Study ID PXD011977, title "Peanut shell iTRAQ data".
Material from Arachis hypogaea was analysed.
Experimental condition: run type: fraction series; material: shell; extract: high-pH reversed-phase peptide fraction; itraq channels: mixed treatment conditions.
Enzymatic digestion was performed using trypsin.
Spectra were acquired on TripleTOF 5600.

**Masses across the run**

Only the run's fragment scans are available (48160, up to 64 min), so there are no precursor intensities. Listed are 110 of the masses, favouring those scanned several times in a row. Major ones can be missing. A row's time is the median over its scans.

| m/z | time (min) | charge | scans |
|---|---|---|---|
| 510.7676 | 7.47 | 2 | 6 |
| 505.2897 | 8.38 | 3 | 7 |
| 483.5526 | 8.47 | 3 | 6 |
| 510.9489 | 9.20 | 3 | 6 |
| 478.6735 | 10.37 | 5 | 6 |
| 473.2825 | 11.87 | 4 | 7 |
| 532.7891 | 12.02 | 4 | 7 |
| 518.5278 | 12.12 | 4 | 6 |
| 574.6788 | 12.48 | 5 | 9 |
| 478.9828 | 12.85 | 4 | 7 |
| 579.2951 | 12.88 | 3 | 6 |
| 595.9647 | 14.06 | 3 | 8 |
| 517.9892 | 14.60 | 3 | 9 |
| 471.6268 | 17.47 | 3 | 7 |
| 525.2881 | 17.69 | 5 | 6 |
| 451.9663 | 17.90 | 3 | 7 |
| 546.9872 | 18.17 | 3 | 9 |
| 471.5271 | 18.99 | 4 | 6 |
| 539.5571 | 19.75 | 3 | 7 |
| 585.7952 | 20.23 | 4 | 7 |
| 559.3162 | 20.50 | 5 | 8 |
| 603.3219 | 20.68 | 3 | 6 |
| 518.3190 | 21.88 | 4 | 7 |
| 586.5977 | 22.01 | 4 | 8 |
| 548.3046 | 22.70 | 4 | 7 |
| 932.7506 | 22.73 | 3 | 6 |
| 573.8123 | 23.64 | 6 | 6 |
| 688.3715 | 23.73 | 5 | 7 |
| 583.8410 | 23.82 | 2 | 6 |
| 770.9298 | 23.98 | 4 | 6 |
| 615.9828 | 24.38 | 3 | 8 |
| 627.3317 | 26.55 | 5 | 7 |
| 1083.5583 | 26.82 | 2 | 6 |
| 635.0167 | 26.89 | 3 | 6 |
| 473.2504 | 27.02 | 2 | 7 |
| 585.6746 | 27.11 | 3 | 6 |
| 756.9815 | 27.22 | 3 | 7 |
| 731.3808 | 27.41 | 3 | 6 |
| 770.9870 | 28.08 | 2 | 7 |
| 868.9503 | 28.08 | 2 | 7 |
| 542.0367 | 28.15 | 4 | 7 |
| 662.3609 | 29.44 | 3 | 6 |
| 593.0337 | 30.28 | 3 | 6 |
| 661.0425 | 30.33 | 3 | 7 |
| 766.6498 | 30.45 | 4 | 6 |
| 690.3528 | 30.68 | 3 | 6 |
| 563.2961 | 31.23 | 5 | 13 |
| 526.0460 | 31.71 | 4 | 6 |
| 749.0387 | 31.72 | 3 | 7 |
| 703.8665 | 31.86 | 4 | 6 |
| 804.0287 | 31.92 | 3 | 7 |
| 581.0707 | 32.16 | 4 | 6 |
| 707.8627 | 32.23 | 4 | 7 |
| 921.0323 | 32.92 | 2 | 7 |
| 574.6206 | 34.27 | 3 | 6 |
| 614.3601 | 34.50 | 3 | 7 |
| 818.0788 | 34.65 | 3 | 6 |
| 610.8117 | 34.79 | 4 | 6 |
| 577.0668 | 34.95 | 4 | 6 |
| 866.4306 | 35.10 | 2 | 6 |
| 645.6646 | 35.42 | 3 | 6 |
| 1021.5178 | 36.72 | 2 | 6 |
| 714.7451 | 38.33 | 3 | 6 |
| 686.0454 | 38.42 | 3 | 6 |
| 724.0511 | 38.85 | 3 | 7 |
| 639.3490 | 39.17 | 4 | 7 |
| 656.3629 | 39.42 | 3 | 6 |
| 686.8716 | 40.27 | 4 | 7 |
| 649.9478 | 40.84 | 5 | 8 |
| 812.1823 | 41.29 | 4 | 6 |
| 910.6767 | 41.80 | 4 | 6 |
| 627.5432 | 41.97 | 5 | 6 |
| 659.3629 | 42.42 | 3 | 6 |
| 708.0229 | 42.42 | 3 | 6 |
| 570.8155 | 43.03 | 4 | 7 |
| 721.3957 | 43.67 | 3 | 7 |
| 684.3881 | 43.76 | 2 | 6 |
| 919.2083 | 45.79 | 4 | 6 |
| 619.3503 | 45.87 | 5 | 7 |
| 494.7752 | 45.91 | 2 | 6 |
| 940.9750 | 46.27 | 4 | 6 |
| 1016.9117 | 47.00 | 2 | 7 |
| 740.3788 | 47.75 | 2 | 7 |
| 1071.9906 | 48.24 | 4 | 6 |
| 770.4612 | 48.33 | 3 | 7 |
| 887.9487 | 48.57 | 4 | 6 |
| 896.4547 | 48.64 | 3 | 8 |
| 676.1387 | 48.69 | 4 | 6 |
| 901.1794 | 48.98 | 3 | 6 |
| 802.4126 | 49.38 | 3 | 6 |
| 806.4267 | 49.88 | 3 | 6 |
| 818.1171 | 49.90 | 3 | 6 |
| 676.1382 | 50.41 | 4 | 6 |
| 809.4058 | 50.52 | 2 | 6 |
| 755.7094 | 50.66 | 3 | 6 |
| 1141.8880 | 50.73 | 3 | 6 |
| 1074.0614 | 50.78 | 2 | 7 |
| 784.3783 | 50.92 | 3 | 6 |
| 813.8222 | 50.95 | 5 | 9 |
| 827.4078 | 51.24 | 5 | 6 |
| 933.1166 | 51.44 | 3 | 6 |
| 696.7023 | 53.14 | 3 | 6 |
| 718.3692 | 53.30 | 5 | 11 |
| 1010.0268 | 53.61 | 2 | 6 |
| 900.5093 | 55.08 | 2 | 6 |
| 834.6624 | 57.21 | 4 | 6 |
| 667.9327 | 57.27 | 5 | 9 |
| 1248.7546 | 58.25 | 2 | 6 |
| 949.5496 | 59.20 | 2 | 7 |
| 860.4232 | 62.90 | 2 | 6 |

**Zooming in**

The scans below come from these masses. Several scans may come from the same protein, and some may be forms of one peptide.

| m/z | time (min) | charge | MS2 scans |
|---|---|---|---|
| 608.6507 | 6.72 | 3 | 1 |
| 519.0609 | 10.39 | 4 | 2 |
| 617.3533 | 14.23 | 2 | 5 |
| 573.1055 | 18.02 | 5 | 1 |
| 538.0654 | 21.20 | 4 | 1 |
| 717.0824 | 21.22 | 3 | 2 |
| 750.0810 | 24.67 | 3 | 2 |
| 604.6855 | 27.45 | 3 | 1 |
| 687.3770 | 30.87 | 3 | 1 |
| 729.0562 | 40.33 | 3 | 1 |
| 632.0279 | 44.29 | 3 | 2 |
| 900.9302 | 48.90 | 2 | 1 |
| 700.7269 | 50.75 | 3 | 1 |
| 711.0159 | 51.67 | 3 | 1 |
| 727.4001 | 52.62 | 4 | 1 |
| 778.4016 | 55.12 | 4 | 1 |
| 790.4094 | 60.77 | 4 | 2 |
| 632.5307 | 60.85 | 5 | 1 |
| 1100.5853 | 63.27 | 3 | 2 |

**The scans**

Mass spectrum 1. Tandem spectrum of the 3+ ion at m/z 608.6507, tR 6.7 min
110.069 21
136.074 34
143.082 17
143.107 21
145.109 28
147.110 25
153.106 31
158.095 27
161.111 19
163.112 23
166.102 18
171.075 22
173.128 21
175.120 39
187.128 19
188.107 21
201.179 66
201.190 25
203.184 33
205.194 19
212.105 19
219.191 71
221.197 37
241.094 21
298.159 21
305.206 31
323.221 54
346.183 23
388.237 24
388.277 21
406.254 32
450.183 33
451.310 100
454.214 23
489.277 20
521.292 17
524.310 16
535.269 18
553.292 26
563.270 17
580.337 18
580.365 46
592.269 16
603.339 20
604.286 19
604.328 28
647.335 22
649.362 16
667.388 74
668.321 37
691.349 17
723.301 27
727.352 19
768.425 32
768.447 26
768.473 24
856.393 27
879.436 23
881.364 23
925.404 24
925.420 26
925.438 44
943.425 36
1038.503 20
Candidate: [iTRAQ8plex]-TM[Oxidation]DSTSLTSEK[iTRAQ8plex]
Confidence: confident
Annotated peaks:
| m/z | ion |
|---|---|
| 406.25 | b(1) |
| 451.31 | y(1) |
| 553.29 | b(2) |
| 580.37 | y(2) |
| 667.39 | y(3) |
| 668.32 | b(3) |
| 691.35 | b(4)-CH4SO |
| 768.45 | y(4) |
| 856.39 | b(5) |
| 879.44 | b(6)-CH4SO |
| 925.42 | b(6)-H2O |
| 943.43 | b(6) |
| 1038.50 | b(7)-H2O |

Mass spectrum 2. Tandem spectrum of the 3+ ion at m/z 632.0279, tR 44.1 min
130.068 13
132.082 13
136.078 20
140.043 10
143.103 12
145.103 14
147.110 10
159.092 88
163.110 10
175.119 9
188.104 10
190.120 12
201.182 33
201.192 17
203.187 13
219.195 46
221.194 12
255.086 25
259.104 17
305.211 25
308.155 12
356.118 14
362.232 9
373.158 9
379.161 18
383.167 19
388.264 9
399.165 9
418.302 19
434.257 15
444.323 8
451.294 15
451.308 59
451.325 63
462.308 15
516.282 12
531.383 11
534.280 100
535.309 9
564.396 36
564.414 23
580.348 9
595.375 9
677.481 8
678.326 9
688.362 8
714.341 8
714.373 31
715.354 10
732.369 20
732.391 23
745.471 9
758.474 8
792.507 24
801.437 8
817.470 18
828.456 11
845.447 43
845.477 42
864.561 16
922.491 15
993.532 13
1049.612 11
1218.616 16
Candidate: [iTRAQ8plex]-GGDPTLWADLLK[iTRAQ8plex]
Confidence: confident
Annotated peaks:
| m/z | ion |
|---|---|
| 159.09 | imm W |
| 305.21 | intact tag |
| 362.23 | b(1) |
| 451.33 | y(1) |
| 516.28 | b(3)-H2O |
| 534.28 | b(3) |
| 564.40 | y(2) |
| 677.48 | y(3) |
| 714.37 | b(5)-H2O |
| 732.39 | b(5) |
| 792.51 | y(4) |
| 817.47 | a(6) |
| 845.48 | b(6) |
| 1049.61 | y(6) |

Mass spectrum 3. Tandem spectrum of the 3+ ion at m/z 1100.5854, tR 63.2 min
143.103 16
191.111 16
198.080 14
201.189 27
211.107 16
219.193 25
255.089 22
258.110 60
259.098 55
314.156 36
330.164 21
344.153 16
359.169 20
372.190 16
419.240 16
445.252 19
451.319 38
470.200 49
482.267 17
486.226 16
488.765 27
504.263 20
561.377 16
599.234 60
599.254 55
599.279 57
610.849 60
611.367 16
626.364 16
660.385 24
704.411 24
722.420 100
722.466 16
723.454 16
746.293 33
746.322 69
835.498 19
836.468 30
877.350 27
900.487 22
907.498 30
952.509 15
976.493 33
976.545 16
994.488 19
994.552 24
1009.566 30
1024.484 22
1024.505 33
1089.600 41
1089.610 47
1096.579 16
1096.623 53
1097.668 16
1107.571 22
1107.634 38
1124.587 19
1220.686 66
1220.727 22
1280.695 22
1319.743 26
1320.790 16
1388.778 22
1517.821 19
Candidate: [iTRAQ8plex]-TLESTASLIVSEIEEIGVDSSIPSSK[iTRAQ8plex]
Confidence: fairly confident
Annotated peaks:
| m/z | ion |
|---|---|
| 330.16 | internal LES |
| 451.32 | y(1) |
| 704.41 | y(4)-H2O |
| 836.47 | b(5) |
| 907.50 | b(6) |
| 976.55 | b(7)-H2O |
| 994.55 | b(7) |
| 1009.57 | y(7) |
| 1089.61 | b(8)-H2O |
| 1107.57 | y(8)-NH3 |
| 1107.63 | b(8) |
| 1220.69 | b(9) |
| 1280.70 | y(10) |
| 1388.78 | b(11)-H2O |
| 1517.82 | b(12)-H2O |

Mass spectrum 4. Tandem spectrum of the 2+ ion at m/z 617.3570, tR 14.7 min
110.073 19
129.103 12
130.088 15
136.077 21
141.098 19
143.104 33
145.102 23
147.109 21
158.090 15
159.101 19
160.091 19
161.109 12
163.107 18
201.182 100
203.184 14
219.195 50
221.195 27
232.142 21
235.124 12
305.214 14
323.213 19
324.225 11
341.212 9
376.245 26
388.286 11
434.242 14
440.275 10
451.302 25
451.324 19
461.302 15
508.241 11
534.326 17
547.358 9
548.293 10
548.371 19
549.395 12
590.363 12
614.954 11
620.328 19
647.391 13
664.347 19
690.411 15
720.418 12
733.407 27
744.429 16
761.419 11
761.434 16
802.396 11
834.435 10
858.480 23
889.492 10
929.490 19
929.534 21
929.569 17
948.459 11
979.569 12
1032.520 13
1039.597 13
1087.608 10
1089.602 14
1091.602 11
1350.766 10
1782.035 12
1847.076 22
Candidate: [iTRAQ8plex]-ANSLAQLGR
Confidence: fairly confident
Annotated peaks:
| m/z | ion |
|---|---|
| 158.09 | y(1)-NH3 |
| 232.14 | y(2) |
| 376.25 | b(1) |
| 690.41 | b(4) |
| 744.43 | y(7) |
| 761.43 | b(5) |
| 858.48 | y(8) |
| 889.49 | b(6) |

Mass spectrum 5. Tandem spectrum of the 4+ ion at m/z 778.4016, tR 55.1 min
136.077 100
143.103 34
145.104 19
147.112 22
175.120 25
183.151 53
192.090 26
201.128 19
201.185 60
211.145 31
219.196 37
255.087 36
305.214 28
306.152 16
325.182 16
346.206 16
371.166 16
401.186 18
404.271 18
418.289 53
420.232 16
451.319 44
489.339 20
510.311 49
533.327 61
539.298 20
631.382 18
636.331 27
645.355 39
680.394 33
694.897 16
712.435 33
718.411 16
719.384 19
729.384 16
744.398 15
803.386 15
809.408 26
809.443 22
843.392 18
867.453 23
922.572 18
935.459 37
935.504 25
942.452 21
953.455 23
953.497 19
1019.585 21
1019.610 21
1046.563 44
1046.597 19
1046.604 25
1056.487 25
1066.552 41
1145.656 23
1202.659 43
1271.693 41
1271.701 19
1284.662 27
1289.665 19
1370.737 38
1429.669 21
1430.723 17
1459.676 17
Candidate: [iTRAQ8plex]-LDFEGSLYDDYNLIEPPLNFK[iTRAQ8plex]
Confidence: confident
Annotated peaks:
| m/z | ion |
|---|---|
| 136.08 | imm Y |
| 305.21 | intact tag |
| 418.29 | b(1) |
| 451.32 | y(1) |
| 510.31 | y(6)²⁺ |
| 533.33 | b(2) |
| 631.38 | y(8)²⁺ |
| 680.39 | b(3) |
| 712.44 | y(3) |
| 809.44 | b(4) |
| 922.57 | y(5) |
| 935.46 | b(6)-H2O |
| 953.50 | b(6) |
| 1019.61 | y(6) |
| 1066.55 | b(7) |
| 1289.67 | y(19)²⁺ |
| 1459.68 | b(10) |

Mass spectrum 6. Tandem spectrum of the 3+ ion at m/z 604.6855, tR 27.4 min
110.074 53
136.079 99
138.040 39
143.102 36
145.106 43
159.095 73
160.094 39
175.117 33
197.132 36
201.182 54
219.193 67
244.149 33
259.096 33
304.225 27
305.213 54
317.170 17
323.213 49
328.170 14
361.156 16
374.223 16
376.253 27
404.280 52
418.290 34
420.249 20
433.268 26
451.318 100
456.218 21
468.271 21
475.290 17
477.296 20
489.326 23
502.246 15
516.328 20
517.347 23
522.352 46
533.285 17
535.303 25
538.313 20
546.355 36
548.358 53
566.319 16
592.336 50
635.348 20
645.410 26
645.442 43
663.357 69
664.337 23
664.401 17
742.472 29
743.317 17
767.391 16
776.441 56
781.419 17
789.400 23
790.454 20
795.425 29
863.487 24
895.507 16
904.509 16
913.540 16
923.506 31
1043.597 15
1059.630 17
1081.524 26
Candidate: [iTRAQ8plex]-TADAIFFPPPK[iTRAQ8plex]
Confidence: confident
Annotated peaks:
| m/z | ion |
|---|---|
| 305.21 | intact tag |
| 323.21 | y(3)²⁺ |
| 451.32 | y(1) |
| 477.30 | b(2) |
| 645.41 | y(3) |
| 663.36 | b(4) |
| 742.47 | y(4) |
| 776.44 | b(5) |
| 923.51 | b(6) |

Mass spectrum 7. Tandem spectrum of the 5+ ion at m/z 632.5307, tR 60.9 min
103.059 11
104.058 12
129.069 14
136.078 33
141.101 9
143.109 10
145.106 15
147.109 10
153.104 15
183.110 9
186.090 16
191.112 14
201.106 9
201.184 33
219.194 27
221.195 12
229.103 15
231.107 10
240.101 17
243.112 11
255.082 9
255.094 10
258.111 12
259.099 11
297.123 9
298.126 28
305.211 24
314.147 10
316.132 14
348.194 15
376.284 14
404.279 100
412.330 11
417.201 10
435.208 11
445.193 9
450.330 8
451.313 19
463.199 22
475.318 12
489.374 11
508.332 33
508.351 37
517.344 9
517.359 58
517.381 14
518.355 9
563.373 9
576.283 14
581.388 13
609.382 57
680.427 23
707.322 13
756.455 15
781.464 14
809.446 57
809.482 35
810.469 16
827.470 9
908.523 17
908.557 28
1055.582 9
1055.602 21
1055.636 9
Candidate: [iTRAQ8plex]-VLYEVFPMSFLMEQAGGQAFTGK[iTRAQ8plex]
Confidence: fairly confident
Annotated peaks:
| m/z | ion |
|---|---|
| 136.08 | imm Y |
| 305.21 | intact tag |
| 316.13 | internal PMS |
| 376.28 | a(1) |
| 404.28 | b(1) |
| 451.31 | y(1) |
| 463.20 | internal FPMS |
| 489.37 | a(2) |
| 508.33 | y(2) |
| 517.36 | b(2) |
| 576.28 | internal PMSFL |
| 609.38 | y(3) |
| 680.43 | b(3) |
| 707.32 | internal PMSFLM |
| 756.46 | y(4) |
| 809.48 | b(4) |
| 810.47 | y(5)-NH3 |
| 908.52 | b(5) |
| 1055.60 | b(6) |

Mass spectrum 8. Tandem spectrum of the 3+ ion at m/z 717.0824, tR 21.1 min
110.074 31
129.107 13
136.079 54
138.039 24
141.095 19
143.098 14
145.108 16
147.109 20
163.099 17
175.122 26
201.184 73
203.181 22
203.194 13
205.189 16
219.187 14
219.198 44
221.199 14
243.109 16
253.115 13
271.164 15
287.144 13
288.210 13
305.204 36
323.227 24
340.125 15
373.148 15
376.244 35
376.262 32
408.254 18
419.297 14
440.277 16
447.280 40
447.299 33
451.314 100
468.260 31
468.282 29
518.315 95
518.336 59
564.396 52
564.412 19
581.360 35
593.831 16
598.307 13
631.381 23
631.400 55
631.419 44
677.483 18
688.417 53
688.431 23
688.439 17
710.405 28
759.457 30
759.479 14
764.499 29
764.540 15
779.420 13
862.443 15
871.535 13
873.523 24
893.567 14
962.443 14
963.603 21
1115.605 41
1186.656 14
Candidate: [iTRAQ8plex]-AAAIGANNQAAQSILK[iTRAQ8plex]
Confidence: confident
Annotated peaks:
| m/z | ion |
|---|---|
| 376.24 | b(1) |
| 419.30 | a(2) |
| 447.28 | b(2) |
| 451.31 | y(1) |
| 518.32 | b(3) |
| 564.40 | y(2) |
| 631.40 | b(4) |
| 677.48 | y(3) |
| 688.43 | b(5) |
| 759.46 | b(6) |
| 764.50 | y(4) |
| 873.52 | b(7) |
| 963.60 | y(6) |
| 1115.61 | b(9) |
| 1186.66 | b(10) |

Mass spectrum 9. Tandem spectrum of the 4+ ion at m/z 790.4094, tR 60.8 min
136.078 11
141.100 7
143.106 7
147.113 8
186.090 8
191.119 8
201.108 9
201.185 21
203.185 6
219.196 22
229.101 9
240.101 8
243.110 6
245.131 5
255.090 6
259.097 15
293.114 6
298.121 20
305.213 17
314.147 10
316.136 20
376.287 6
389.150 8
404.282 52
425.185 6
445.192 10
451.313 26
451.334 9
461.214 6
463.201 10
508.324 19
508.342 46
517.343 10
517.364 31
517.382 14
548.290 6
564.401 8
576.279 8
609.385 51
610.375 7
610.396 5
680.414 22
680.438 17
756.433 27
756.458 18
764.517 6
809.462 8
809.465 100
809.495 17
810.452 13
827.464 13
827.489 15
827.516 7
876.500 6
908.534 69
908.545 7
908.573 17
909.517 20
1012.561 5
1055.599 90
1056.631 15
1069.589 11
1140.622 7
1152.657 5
The same neutral mass as scan 7, in a different charge state and at about the same time. Shared peaks include scan 7's b(3), b(4), b(5), b(6), y(1), y(2), y(3) and y(4).
Candidate: [iTRAQ8plex]-VLYEVFPMSFLMEQAGGQAFTGK[iTRAQ8plex]
Confidence: confident
Annotated peaks:
| m/z | ion |
|---|---|
| 136.08 | imm Y |
| 229.10 | internal PM |
| 243.11 | internal GGQ |
| 245.13 | internal LM |
| 293.11 | internal YE |
| 305.21 | intact tag |
| 314.15 | internal QAGG |
| 376.29 | a(1) |
| 389.15 | internal MEQ |
| 404.28 | b(1) |
| 451.31 | y(1) |
| 463.20 | internal FPMS |
| 508.34 | y(2) |
| 517.36 | b(2) |
| 576.28 | internal PMSFL |
| 609.39 | y(3) |
| 680.44 | b(3) |
| 756.46 | y(4) |
| 809.47 | b(4) |
| 809.50 | y(5)-H2O |
| 810.45 | y(5)-NH3 |
| 827.49 | y(5) |
| 908.53 | b(5) |
| 1012.56 | y(7) |
| 1055.60 | b(6) |
| 1069.59 | y(8) |
| 1140.62 | y(9) |
| 1152.66 | b(7) |

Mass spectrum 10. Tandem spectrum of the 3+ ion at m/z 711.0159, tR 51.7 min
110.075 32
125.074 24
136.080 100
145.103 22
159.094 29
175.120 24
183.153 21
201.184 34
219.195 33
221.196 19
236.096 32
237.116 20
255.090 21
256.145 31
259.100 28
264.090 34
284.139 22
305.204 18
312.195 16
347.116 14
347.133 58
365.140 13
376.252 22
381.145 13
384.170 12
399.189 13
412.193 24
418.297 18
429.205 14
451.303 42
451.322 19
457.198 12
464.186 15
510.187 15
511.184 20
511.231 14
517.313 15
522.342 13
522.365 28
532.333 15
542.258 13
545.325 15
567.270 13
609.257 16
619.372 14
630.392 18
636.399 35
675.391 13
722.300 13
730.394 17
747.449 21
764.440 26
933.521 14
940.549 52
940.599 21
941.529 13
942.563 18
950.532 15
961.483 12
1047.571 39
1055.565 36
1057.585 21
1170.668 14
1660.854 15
Candidate: no peptide assigned

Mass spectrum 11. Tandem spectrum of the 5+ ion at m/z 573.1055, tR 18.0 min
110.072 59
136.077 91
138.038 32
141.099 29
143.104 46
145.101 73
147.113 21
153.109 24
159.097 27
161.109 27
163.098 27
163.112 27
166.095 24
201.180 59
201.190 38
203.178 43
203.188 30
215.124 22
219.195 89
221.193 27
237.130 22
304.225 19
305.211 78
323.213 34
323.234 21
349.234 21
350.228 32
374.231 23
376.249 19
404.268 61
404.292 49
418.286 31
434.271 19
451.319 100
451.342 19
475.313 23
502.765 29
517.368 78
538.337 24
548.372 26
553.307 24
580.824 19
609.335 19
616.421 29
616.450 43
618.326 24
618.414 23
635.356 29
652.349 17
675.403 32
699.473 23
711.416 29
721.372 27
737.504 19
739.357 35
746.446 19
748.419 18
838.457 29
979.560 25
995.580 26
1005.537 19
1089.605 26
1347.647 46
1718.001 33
Candidate: [iTRAQ8plex]-RVDEAELDDEVQDQPLRPK[iTRAQ8plex] at M+1
Confidence: doubtful
Annotated peaks:
| m/z | ion |
|---|---|
| 305.21 | intact tag |
| 451.32 | y(1) |
| 502.77 | b(6)²⁺ |
| 548.37 | y(2) |
| 675.40 | b(3) |
| 748.42 | y(10)-H2O²⁺ |
| 1347.65 | b(9) |

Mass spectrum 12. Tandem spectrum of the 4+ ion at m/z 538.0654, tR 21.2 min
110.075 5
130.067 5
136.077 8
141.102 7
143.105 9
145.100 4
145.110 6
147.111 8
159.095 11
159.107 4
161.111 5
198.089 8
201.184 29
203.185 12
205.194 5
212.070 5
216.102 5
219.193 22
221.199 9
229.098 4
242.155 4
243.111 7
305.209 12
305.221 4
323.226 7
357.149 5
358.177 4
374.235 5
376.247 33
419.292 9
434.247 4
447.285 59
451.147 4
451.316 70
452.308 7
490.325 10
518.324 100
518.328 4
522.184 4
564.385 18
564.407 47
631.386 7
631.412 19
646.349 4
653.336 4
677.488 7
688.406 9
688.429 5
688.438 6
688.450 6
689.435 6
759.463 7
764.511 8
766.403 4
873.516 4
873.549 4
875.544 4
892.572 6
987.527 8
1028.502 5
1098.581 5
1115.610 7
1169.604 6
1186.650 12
Same neutral mass as scan 8, in a different charge state and at about the same time. The peaks in common include scan 8's b(6), b(7), b(9), b(10), y(1), y(2), y(3) and y(4).
Candidate: [iTRAQ8plex]-AAAIGANNQAAQSILK[iTRAQ8plex]
Confidence: confident
Annotated peaks:
| m/z | ion |
|---|---|
| 243.11 | internal NQ |
| 357.15 | internal NNQ |
| 376.25 | b(1) |
| 419.29 | a(2) |
| 447.29 | b(2) |
| 451.32 | y(1) |
| 490.33 | a(3) |
| 518.32 | b(3) |
| 564.41 | y(2) |
| 631.41 | b(4) |
| 677.49 | y(3) |
| 688.43 | b(5) |
| 759.46 | b(6) |
| 764.51 | y(4) |
| 873.52 | b(7) |
| 875.54 | y(5)-NH3 |
| 892.57 | y(5) |
| 1098.58 | b(9)-NH3 |
| 1115.61 | b(9) |
| 1169.60 | b(10)-NH3 |
| 1186.65 | b(10) |

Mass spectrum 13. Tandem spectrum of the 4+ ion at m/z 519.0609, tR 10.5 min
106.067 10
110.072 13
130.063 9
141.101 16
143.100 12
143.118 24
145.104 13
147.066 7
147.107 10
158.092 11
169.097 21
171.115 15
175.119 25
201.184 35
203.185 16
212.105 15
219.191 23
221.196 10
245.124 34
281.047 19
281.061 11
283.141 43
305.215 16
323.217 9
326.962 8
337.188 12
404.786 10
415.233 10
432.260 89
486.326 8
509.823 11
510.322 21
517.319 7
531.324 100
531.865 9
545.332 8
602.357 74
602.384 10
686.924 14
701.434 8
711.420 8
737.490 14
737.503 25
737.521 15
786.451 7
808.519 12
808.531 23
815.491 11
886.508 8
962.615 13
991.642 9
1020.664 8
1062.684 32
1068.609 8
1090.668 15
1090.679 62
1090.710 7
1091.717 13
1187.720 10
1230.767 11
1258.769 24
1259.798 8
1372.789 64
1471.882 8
Candidate: [iTRAQ8plex]-K[iTRAQ8plex]APGGAPANVAVGISR
Confidence: confident
Annotated peaks:
| m/z | ion |
|---|---|
| 141.10 | internal AP-CO |
| 158.09 | y(1)-NH3 |
| 169.10 | internal AP |
| 175.12 | y(1) |
| 245.12 | y(2)-NH3 |
| 283.14 | internal PAN |
| 404.79 | b(2)²⁺ |
| 415.23 | y(4)-NH3 |
| 432.26 | y(4) |
| 510.32 | b(5)²⁺ |
| 531.32 | y(5) |
| 602.36 | y(6) |
| 686.92 | b(9)²⁺ |
| 701.43 | y(7) |
| 737.52 | b(1) |
| 886.51 | y(9) |
| 962.62 | b(4) |
| 1062.68 | a(6) |
| 1090.68 | b(6) |
| 1187.72 | b(7) |
| 1230.77 | a(8) |
| 1258.77 | b(8) |
| 1372.79 | b(9) |
| 1471.88 | b(10) |

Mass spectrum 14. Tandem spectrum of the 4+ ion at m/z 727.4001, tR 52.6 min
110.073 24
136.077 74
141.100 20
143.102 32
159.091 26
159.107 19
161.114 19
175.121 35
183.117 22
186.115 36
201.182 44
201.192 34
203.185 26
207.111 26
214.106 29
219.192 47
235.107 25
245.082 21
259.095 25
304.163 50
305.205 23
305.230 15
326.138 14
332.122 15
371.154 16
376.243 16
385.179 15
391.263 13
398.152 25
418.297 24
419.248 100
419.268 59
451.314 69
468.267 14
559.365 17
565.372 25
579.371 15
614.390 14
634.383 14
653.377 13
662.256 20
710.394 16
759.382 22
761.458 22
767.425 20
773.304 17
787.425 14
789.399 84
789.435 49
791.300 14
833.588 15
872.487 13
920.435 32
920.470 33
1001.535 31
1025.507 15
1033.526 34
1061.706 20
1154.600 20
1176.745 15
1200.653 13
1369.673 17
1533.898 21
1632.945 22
Candidate: [iTRAQ8plex]-NPSADMLLQVDELDLDLIRK[iTRAQ8plex]
Confidence: confident
Annotated peaks:
| m/z | ion |
|---|---|
| 371.15 | internal PSAD |
| 391.26 | a(1) |
| 419.25 | b(1) |
| 451.31 | y(1) |
| 789.40 | b(5) |
| 833.59 | y(4) |
| 872.49 | y(12)-NH3²⁺ |
| 920.44 | b(6) |
| 1033.53 | b(7) |
| 1061.71 | y(6) |
| 1176.75 | y(7) |
| 1533.90 | y(10) |
| 1632.95 | y(11) |

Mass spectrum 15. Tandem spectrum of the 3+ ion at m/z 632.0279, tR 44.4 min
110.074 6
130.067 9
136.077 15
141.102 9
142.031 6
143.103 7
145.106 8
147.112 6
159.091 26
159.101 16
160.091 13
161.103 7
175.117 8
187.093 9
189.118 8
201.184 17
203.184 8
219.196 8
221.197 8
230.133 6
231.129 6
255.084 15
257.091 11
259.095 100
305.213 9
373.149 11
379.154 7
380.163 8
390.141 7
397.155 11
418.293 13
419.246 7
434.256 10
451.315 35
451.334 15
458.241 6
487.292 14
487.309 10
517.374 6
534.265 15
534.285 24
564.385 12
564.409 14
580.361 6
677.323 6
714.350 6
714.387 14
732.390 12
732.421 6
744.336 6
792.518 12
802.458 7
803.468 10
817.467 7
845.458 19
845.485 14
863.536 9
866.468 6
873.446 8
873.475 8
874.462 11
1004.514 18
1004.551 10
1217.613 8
Same precursor as scan 2 and at about the same time. Recurring here: that scan's b(3), b(5), b(6), y(1), y(2) and y(4).
Candidate: [iTRAQ8plex]-GGDPTLWADLLK[iTRAQ8plex]
Confidence: confident
Annotated peaks:
| m/z | ion |
|---|---|
| 159.09 | imm W |
| 305.21 | intact tag |
| 451.32 | y(1) |
| 534.29 | b(3) |
| 564.41 | y(2) |
| 732.39 | b(5) |
| 792.52 | y(4) |
| 845.46 | b(6) |
| 863.54 | y(5) |
| 1217.61 | b(9) |

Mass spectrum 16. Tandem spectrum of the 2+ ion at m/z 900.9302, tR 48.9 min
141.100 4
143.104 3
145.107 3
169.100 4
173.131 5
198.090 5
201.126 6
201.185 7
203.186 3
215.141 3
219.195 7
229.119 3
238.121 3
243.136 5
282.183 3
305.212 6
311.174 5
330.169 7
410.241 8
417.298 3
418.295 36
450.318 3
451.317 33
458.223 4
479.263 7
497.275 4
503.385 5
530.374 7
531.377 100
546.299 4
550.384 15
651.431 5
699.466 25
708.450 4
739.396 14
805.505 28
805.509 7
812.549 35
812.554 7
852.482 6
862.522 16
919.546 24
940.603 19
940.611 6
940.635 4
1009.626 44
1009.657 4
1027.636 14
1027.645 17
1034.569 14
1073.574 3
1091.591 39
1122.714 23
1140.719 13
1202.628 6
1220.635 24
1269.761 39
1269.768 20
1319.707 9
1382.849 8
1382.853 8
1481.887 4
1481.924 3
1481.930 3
Candidate: no peptide assigned

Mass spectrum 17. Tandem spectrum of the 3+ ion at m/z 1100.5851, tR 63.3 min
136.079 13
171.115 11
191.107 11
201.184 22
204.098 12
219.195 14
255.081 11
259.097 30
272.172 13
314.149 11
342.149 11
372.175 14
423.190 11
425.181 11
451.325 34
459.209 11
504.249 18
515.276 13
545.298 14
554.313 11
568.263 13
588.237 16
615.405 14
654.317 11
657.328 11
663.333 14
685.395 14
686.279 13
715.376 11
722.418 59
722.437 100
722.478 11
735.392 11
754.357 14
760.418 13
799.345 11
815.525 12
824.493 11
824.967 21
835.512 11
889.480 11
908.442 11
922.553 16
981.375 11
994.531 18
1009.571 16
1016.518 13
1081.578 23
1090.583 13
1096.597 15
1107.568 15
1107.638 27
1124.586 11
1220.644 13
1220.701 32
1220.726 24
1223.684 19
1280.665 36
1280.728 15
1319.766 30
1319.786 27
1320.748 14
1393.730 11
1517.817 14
The same precursor as scan 3 and at about the same time. Recurring here: scan 3's b(7), b(8), b(9), y(1) and y(7).
Candidate: [iTRAQ8plex]-TLESTASLIVSEIEEIGVDSSIPSSK[iTRAQ8plex]
Confidence: fairly confident
Annotated peaks:
| m/z | ion |
|---|---|
| 372.18 | internal EIE |
| 451.33 | y(1) |
| 459.21 | internal SEIE |
| 722.44 | y(4) |
| 835.51 | y(5) |
| 889.48 | b(6)-H2O |
| 922.55 | y(6) |
| 994.53 | b(7) |
| 1009.57 | y(7) |
| 1107.57 | y(8)-NH3 |
| 1107.64 | b(8) |
| 1220.70 | b(9) |
| 1223.68 | y(9) |
| 1319.77 | b(10) |
| 1517.82 | b(12)-H2O |

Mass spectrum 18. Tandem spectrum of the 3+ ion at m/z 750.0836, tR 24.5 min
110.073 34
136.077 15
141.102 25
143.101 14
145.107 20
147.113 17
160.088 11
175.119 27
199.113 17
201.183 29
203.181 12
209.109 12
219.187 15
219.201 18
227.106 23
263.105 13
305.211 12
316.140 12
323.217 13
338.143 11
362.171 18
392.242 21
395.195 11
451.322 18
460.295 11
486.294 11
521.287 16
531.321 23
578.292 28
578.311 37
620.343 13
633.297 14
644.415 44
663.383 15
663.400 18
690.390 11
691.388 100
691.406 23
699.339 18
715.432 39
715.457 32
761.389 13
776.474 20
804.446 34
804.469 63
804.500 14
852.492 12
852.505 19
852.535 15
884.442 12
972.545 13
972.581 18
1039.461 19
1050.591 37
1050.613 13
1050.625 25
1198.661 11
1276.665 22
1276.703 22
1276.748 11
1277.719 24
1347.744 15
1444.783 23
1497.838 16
Candidate: [iTRAQ8plex]-SEGLIPAPEPTHAIAATIR
Confidence: confident
Annotated peaks:
| m/z | ion |
|---|---|
| 110.07 | imm H |
| 175.12 | y(1) |
| 305.21 | intact tag |
| 392.24 | b(1) |
| 395.20 | internal PAPE |
| 460.30 | y(4) |
| 521.29 | b(2) |
| 531.32 | y(5) |
| 578.31 | b(3) |
| 633.30 | internal PEPTHA |
| 644.42 | y(6) |
| 663.40 | a(4) |
| 691.39 | b(4) |
| 715.46 | y(7) |
| 804.47 | b(5) |
| 852.51 | y(8) |
| 972.58 | b(7) |
| 1050.61 | y(10) |
| 1198.66 | b(9) |
| 1276.70 | y(12) |
| 1277.72 | b(10)-H2O |
| 1347.74 | y(13) |
| 1444.78 | y(14) |

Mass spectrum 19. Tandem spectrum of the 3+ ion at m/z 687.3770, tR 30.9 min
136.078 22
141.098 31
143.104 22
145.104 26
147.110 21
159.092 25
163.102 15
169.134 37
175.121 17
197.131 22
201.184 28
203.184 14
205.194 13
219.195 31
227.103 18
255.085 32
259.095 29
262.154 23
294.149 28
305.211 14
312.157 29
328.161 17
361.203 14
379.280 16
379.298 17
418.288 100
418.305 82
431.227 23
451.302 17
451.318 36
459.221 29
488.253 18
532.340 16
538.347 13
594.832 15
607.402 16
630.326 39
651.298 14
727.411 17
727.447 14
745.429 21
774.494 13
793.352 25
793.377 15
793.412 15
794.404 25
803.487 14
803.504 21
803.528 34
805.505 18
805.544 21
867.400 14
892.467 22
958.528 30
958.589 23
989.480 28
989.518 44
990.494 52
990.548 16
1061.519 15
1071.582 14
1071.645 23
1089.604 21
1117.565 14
Candidate: [iTRAQ8plex]-IPETVNLPVYAAPESR
Confidence: confident
Annotated peaks:
| m/z | ion |
|---|---|
| 136.08 | imm Y |
| 175.12 | y(1) |
| 262.15 | y(2) |
| 418.31 | b(1) |
| 488.25 | y(4) |
| 630.33 | y(6) |
| 727.45 | b(4)-H2O |
| 892.47 | y(8) |
| 989.52 | y(9) |
| 1071.65 | b(7) |

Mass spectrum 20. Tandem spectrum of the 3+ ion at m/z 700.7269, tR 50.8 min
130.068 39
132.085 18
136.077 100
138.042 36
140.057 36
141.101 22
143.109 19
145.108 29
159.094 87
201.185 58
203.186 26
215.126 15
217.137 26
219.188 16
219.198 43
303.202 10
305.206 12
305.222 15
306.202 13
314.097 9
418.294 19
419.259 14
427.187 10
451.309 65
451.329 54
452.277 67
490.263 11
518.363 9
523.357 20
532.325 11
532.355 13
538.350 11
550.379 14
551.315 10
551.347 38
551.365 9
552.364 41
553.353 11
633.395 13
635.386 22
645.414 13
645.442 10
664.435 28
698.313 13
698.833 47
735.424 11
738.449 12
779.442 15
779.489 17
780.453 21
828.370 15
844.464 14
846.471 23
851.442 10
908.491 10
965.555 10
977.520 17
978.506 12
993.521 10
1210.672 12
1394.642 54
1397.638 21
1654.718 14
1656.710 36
Candidate: unidentified

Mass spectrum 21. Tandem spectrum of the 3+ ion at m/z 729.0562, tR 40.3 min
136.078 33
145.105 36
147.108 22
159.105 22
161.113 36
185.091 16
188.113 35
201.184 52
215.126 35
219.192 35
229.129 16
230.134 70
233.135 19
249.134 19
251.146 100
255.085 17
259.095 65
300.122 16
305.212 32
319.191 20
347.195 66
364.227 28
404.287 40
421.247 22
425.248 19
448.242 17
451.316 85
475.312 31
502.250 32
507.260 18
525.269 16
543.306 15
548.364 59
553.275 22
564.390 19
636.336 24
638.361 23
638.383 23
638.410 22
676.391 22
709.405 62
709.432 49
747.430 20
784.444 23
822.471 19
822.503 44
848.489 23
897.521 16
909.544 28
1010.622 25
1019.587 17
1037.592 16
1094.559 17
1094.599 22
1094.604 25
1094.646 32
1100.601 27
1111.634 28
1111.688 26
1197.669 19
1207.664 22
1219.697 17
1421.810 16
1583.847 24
Candidate: unidentified

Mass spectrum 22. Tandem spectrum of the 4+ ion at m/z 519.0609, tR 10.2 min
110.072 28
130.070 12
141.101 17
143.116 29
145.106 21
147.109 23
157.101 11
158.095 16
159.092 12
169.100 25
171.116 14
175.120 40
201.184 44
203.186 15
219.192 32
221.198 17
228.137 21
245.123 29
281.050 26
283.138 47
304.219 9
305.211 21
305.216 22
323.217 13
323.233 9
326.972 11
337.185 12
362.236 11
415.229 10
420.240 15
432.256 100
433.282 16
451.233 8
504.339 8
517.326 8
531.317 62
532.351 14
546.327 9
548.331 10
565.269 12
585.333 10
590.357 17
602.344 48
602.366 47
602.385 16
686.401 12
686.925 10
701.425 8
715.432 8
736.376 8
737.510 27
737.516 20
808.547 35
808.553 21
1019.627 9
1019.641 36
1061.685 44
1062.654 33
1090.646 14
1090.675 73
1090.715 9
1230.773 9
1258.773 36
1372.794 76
The same precursor as scan 13 and at about the same time. The peaks in common include that scan's b(6), b(8), b(9), y(1), y(4), y(5), y(6) and y(7).
Candidate: [iTRAQ8plex]-K[iTRAQ8plex]APGGAPANVAVGISR
Confidence: confident
Annotated peaks:
| m/z | ion |
|---|---|
| 158.10 | y(1)-NH3 |
| 175.12 | y(1) |
| 245.12 | y(2)-NH3 |
| 283.14 | internal PAN |
| 305.21 | intact tag |
| 415.23 | y(4)-NH3 |
| 432.26 | y(4) |
| 531.32 | y(5) |
| 585.33 | y(6)-NH3 |
| 602.37 | y(6) |
| 701.43 | y(7) |
| 737.51 | b(1) |
| 808.55 | b(2) |
| 1019.64 | b(5) |
| 1090.68 | b(6) |
| 1230.77 | a(8) |
| 1258.77 | b(8) |
| 1372.79 | b(9) |

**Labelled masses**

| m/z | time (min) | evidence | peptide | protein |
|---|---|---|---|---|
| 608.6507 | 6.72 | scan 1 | [iTRAQ8plex]-TM[Oxidation]DSTSLTSEK[iTRAQ8plex] | Proteasome alpha-type subunits domain-containing protein (A0A445AKS9) |
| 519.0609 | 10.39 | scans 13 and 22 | [iTRAQ8plex]-K[iTRAQ8plex]APGGAPANVAVGISR | fructokinase (A0A445C634) |
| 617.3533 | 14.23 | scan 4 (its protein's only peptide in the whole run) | [iTRAQ8plex]-ANSLAQLGR | Fructose-bisphosphate aldolase (A0A444XV97) (rests on one peptide) |
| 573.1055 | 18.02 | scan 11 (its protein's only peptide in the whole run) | [iTRAQ8plex]-RVDEAELDDEVQDQPLRPK[iTRAQ8plex] at M+1 (only a guess) | Histone-lysine N-methyltransferase (A0A445CPS1), if the peptide is right (rests on one peptide) |
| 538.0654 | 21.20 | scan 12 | [iTRAQ8plex]-AAAIGANNQAAQSILK[iTRAQ8plex] | a variant or close relative of Proteasome alpha-type subunits domain-containing protein (A0A445AKS9) |
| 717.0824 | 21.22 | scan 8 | [iTRAQ8plex]-AAAIGANNQAAQSILK[iTRAQ8plex] | a variant or close relative of Proteasome alpha-type subunits domain-containing protein (A0A445AKS9) |
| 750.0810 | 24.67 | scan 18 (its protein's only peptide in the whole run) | [iTRAQ8plex]-SEGLIPAPEPTHAIAATIR | tryptophan synthase (A0A444X989) (rests on one peptide) |
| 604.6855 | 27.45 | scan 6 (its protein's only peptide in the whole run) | [iTRAQ8plex]-TADAIFFPPPK[iTRAQ8plex] | Cupin type-1 domain-containing protein (A0A444Y8A4) (rests on one peptide) |
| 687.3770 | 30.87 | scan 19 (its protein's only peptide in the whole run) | [iTRAQ8plex]-IPETVNLPVYAAPESR | Electron transfer flavoprotein-ubiquinone oxidoreductase (A0A445BV27) (rests on one peptide) |
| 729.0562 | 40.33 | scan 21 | unlabelled | - |
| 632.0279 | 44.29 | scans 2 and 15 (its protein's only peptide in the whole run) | [iTRAQ8plex]-GGDPTLWADLLK[iTRAQ8plex] | Vacuolar protein sorting-associated protein 11 homolog (A0A445EBG8) (rests on one peptide) |
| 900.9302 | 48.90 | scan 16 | unlabelled | - |
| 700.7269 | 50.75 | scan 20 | unlabelled | - |
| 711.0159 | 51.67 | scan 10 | unlabelled | - |
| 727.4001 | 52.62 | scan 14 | [iTRAQ8plex]-NPSADMLLQVDELDLDLIRK[iTRAQ8plex] | fructokinase (A0A445C634) |
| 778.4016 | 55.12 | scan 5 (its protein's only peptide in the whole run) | [iTRAQ8plex]-LDFEGSLYDDYNLIEPPLNFK[iTRAQ8plex] | AAA+ ATPase domain-containing protein (A0A444ZZQ0) (rests on one peptide) |
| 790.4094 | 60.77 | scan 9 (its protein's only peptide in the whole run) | [iTRAQ8plex]-VLYEVFPMSFLMEQAGGQAFTGK[iTRAQ8plex] | Fructose-1,6-bisphosphatase, cytosolic (A0A444YX51) (rests on one peptide) |
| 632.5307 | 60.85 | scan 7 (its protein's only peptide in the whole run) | [iTRAQ8plex]-VLYEVFPMSFLMEQAGGQAFTGK[iTRAQ8plex] | Fructose-1,6-bisphosphatase, cytosolic (A0A444YX51) (rests on one peptide) |
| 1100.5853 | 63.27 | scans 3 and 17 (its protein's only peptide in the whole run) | [iTRAQ8plex]-TLESTASLIVSEIEEIGVDSSIPSSK[iTRAQ8plex] | Potassium transporter (A0A444YRW4) (rests on one peptide) |

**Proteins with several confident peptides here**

- Scans 1, 8 and 12: 2 peptides of Proteasome alpha-type subunits domain-containing protein (Ahy_B02g061349, A0A445AKS9) or of its close relatives.
- Scans 13, 14 and 22: 2 peptides of fructokinase (Ahy_A07g032155, A0A445C634). These scans cover residues 97-112 and 174-193 of its 388 residues.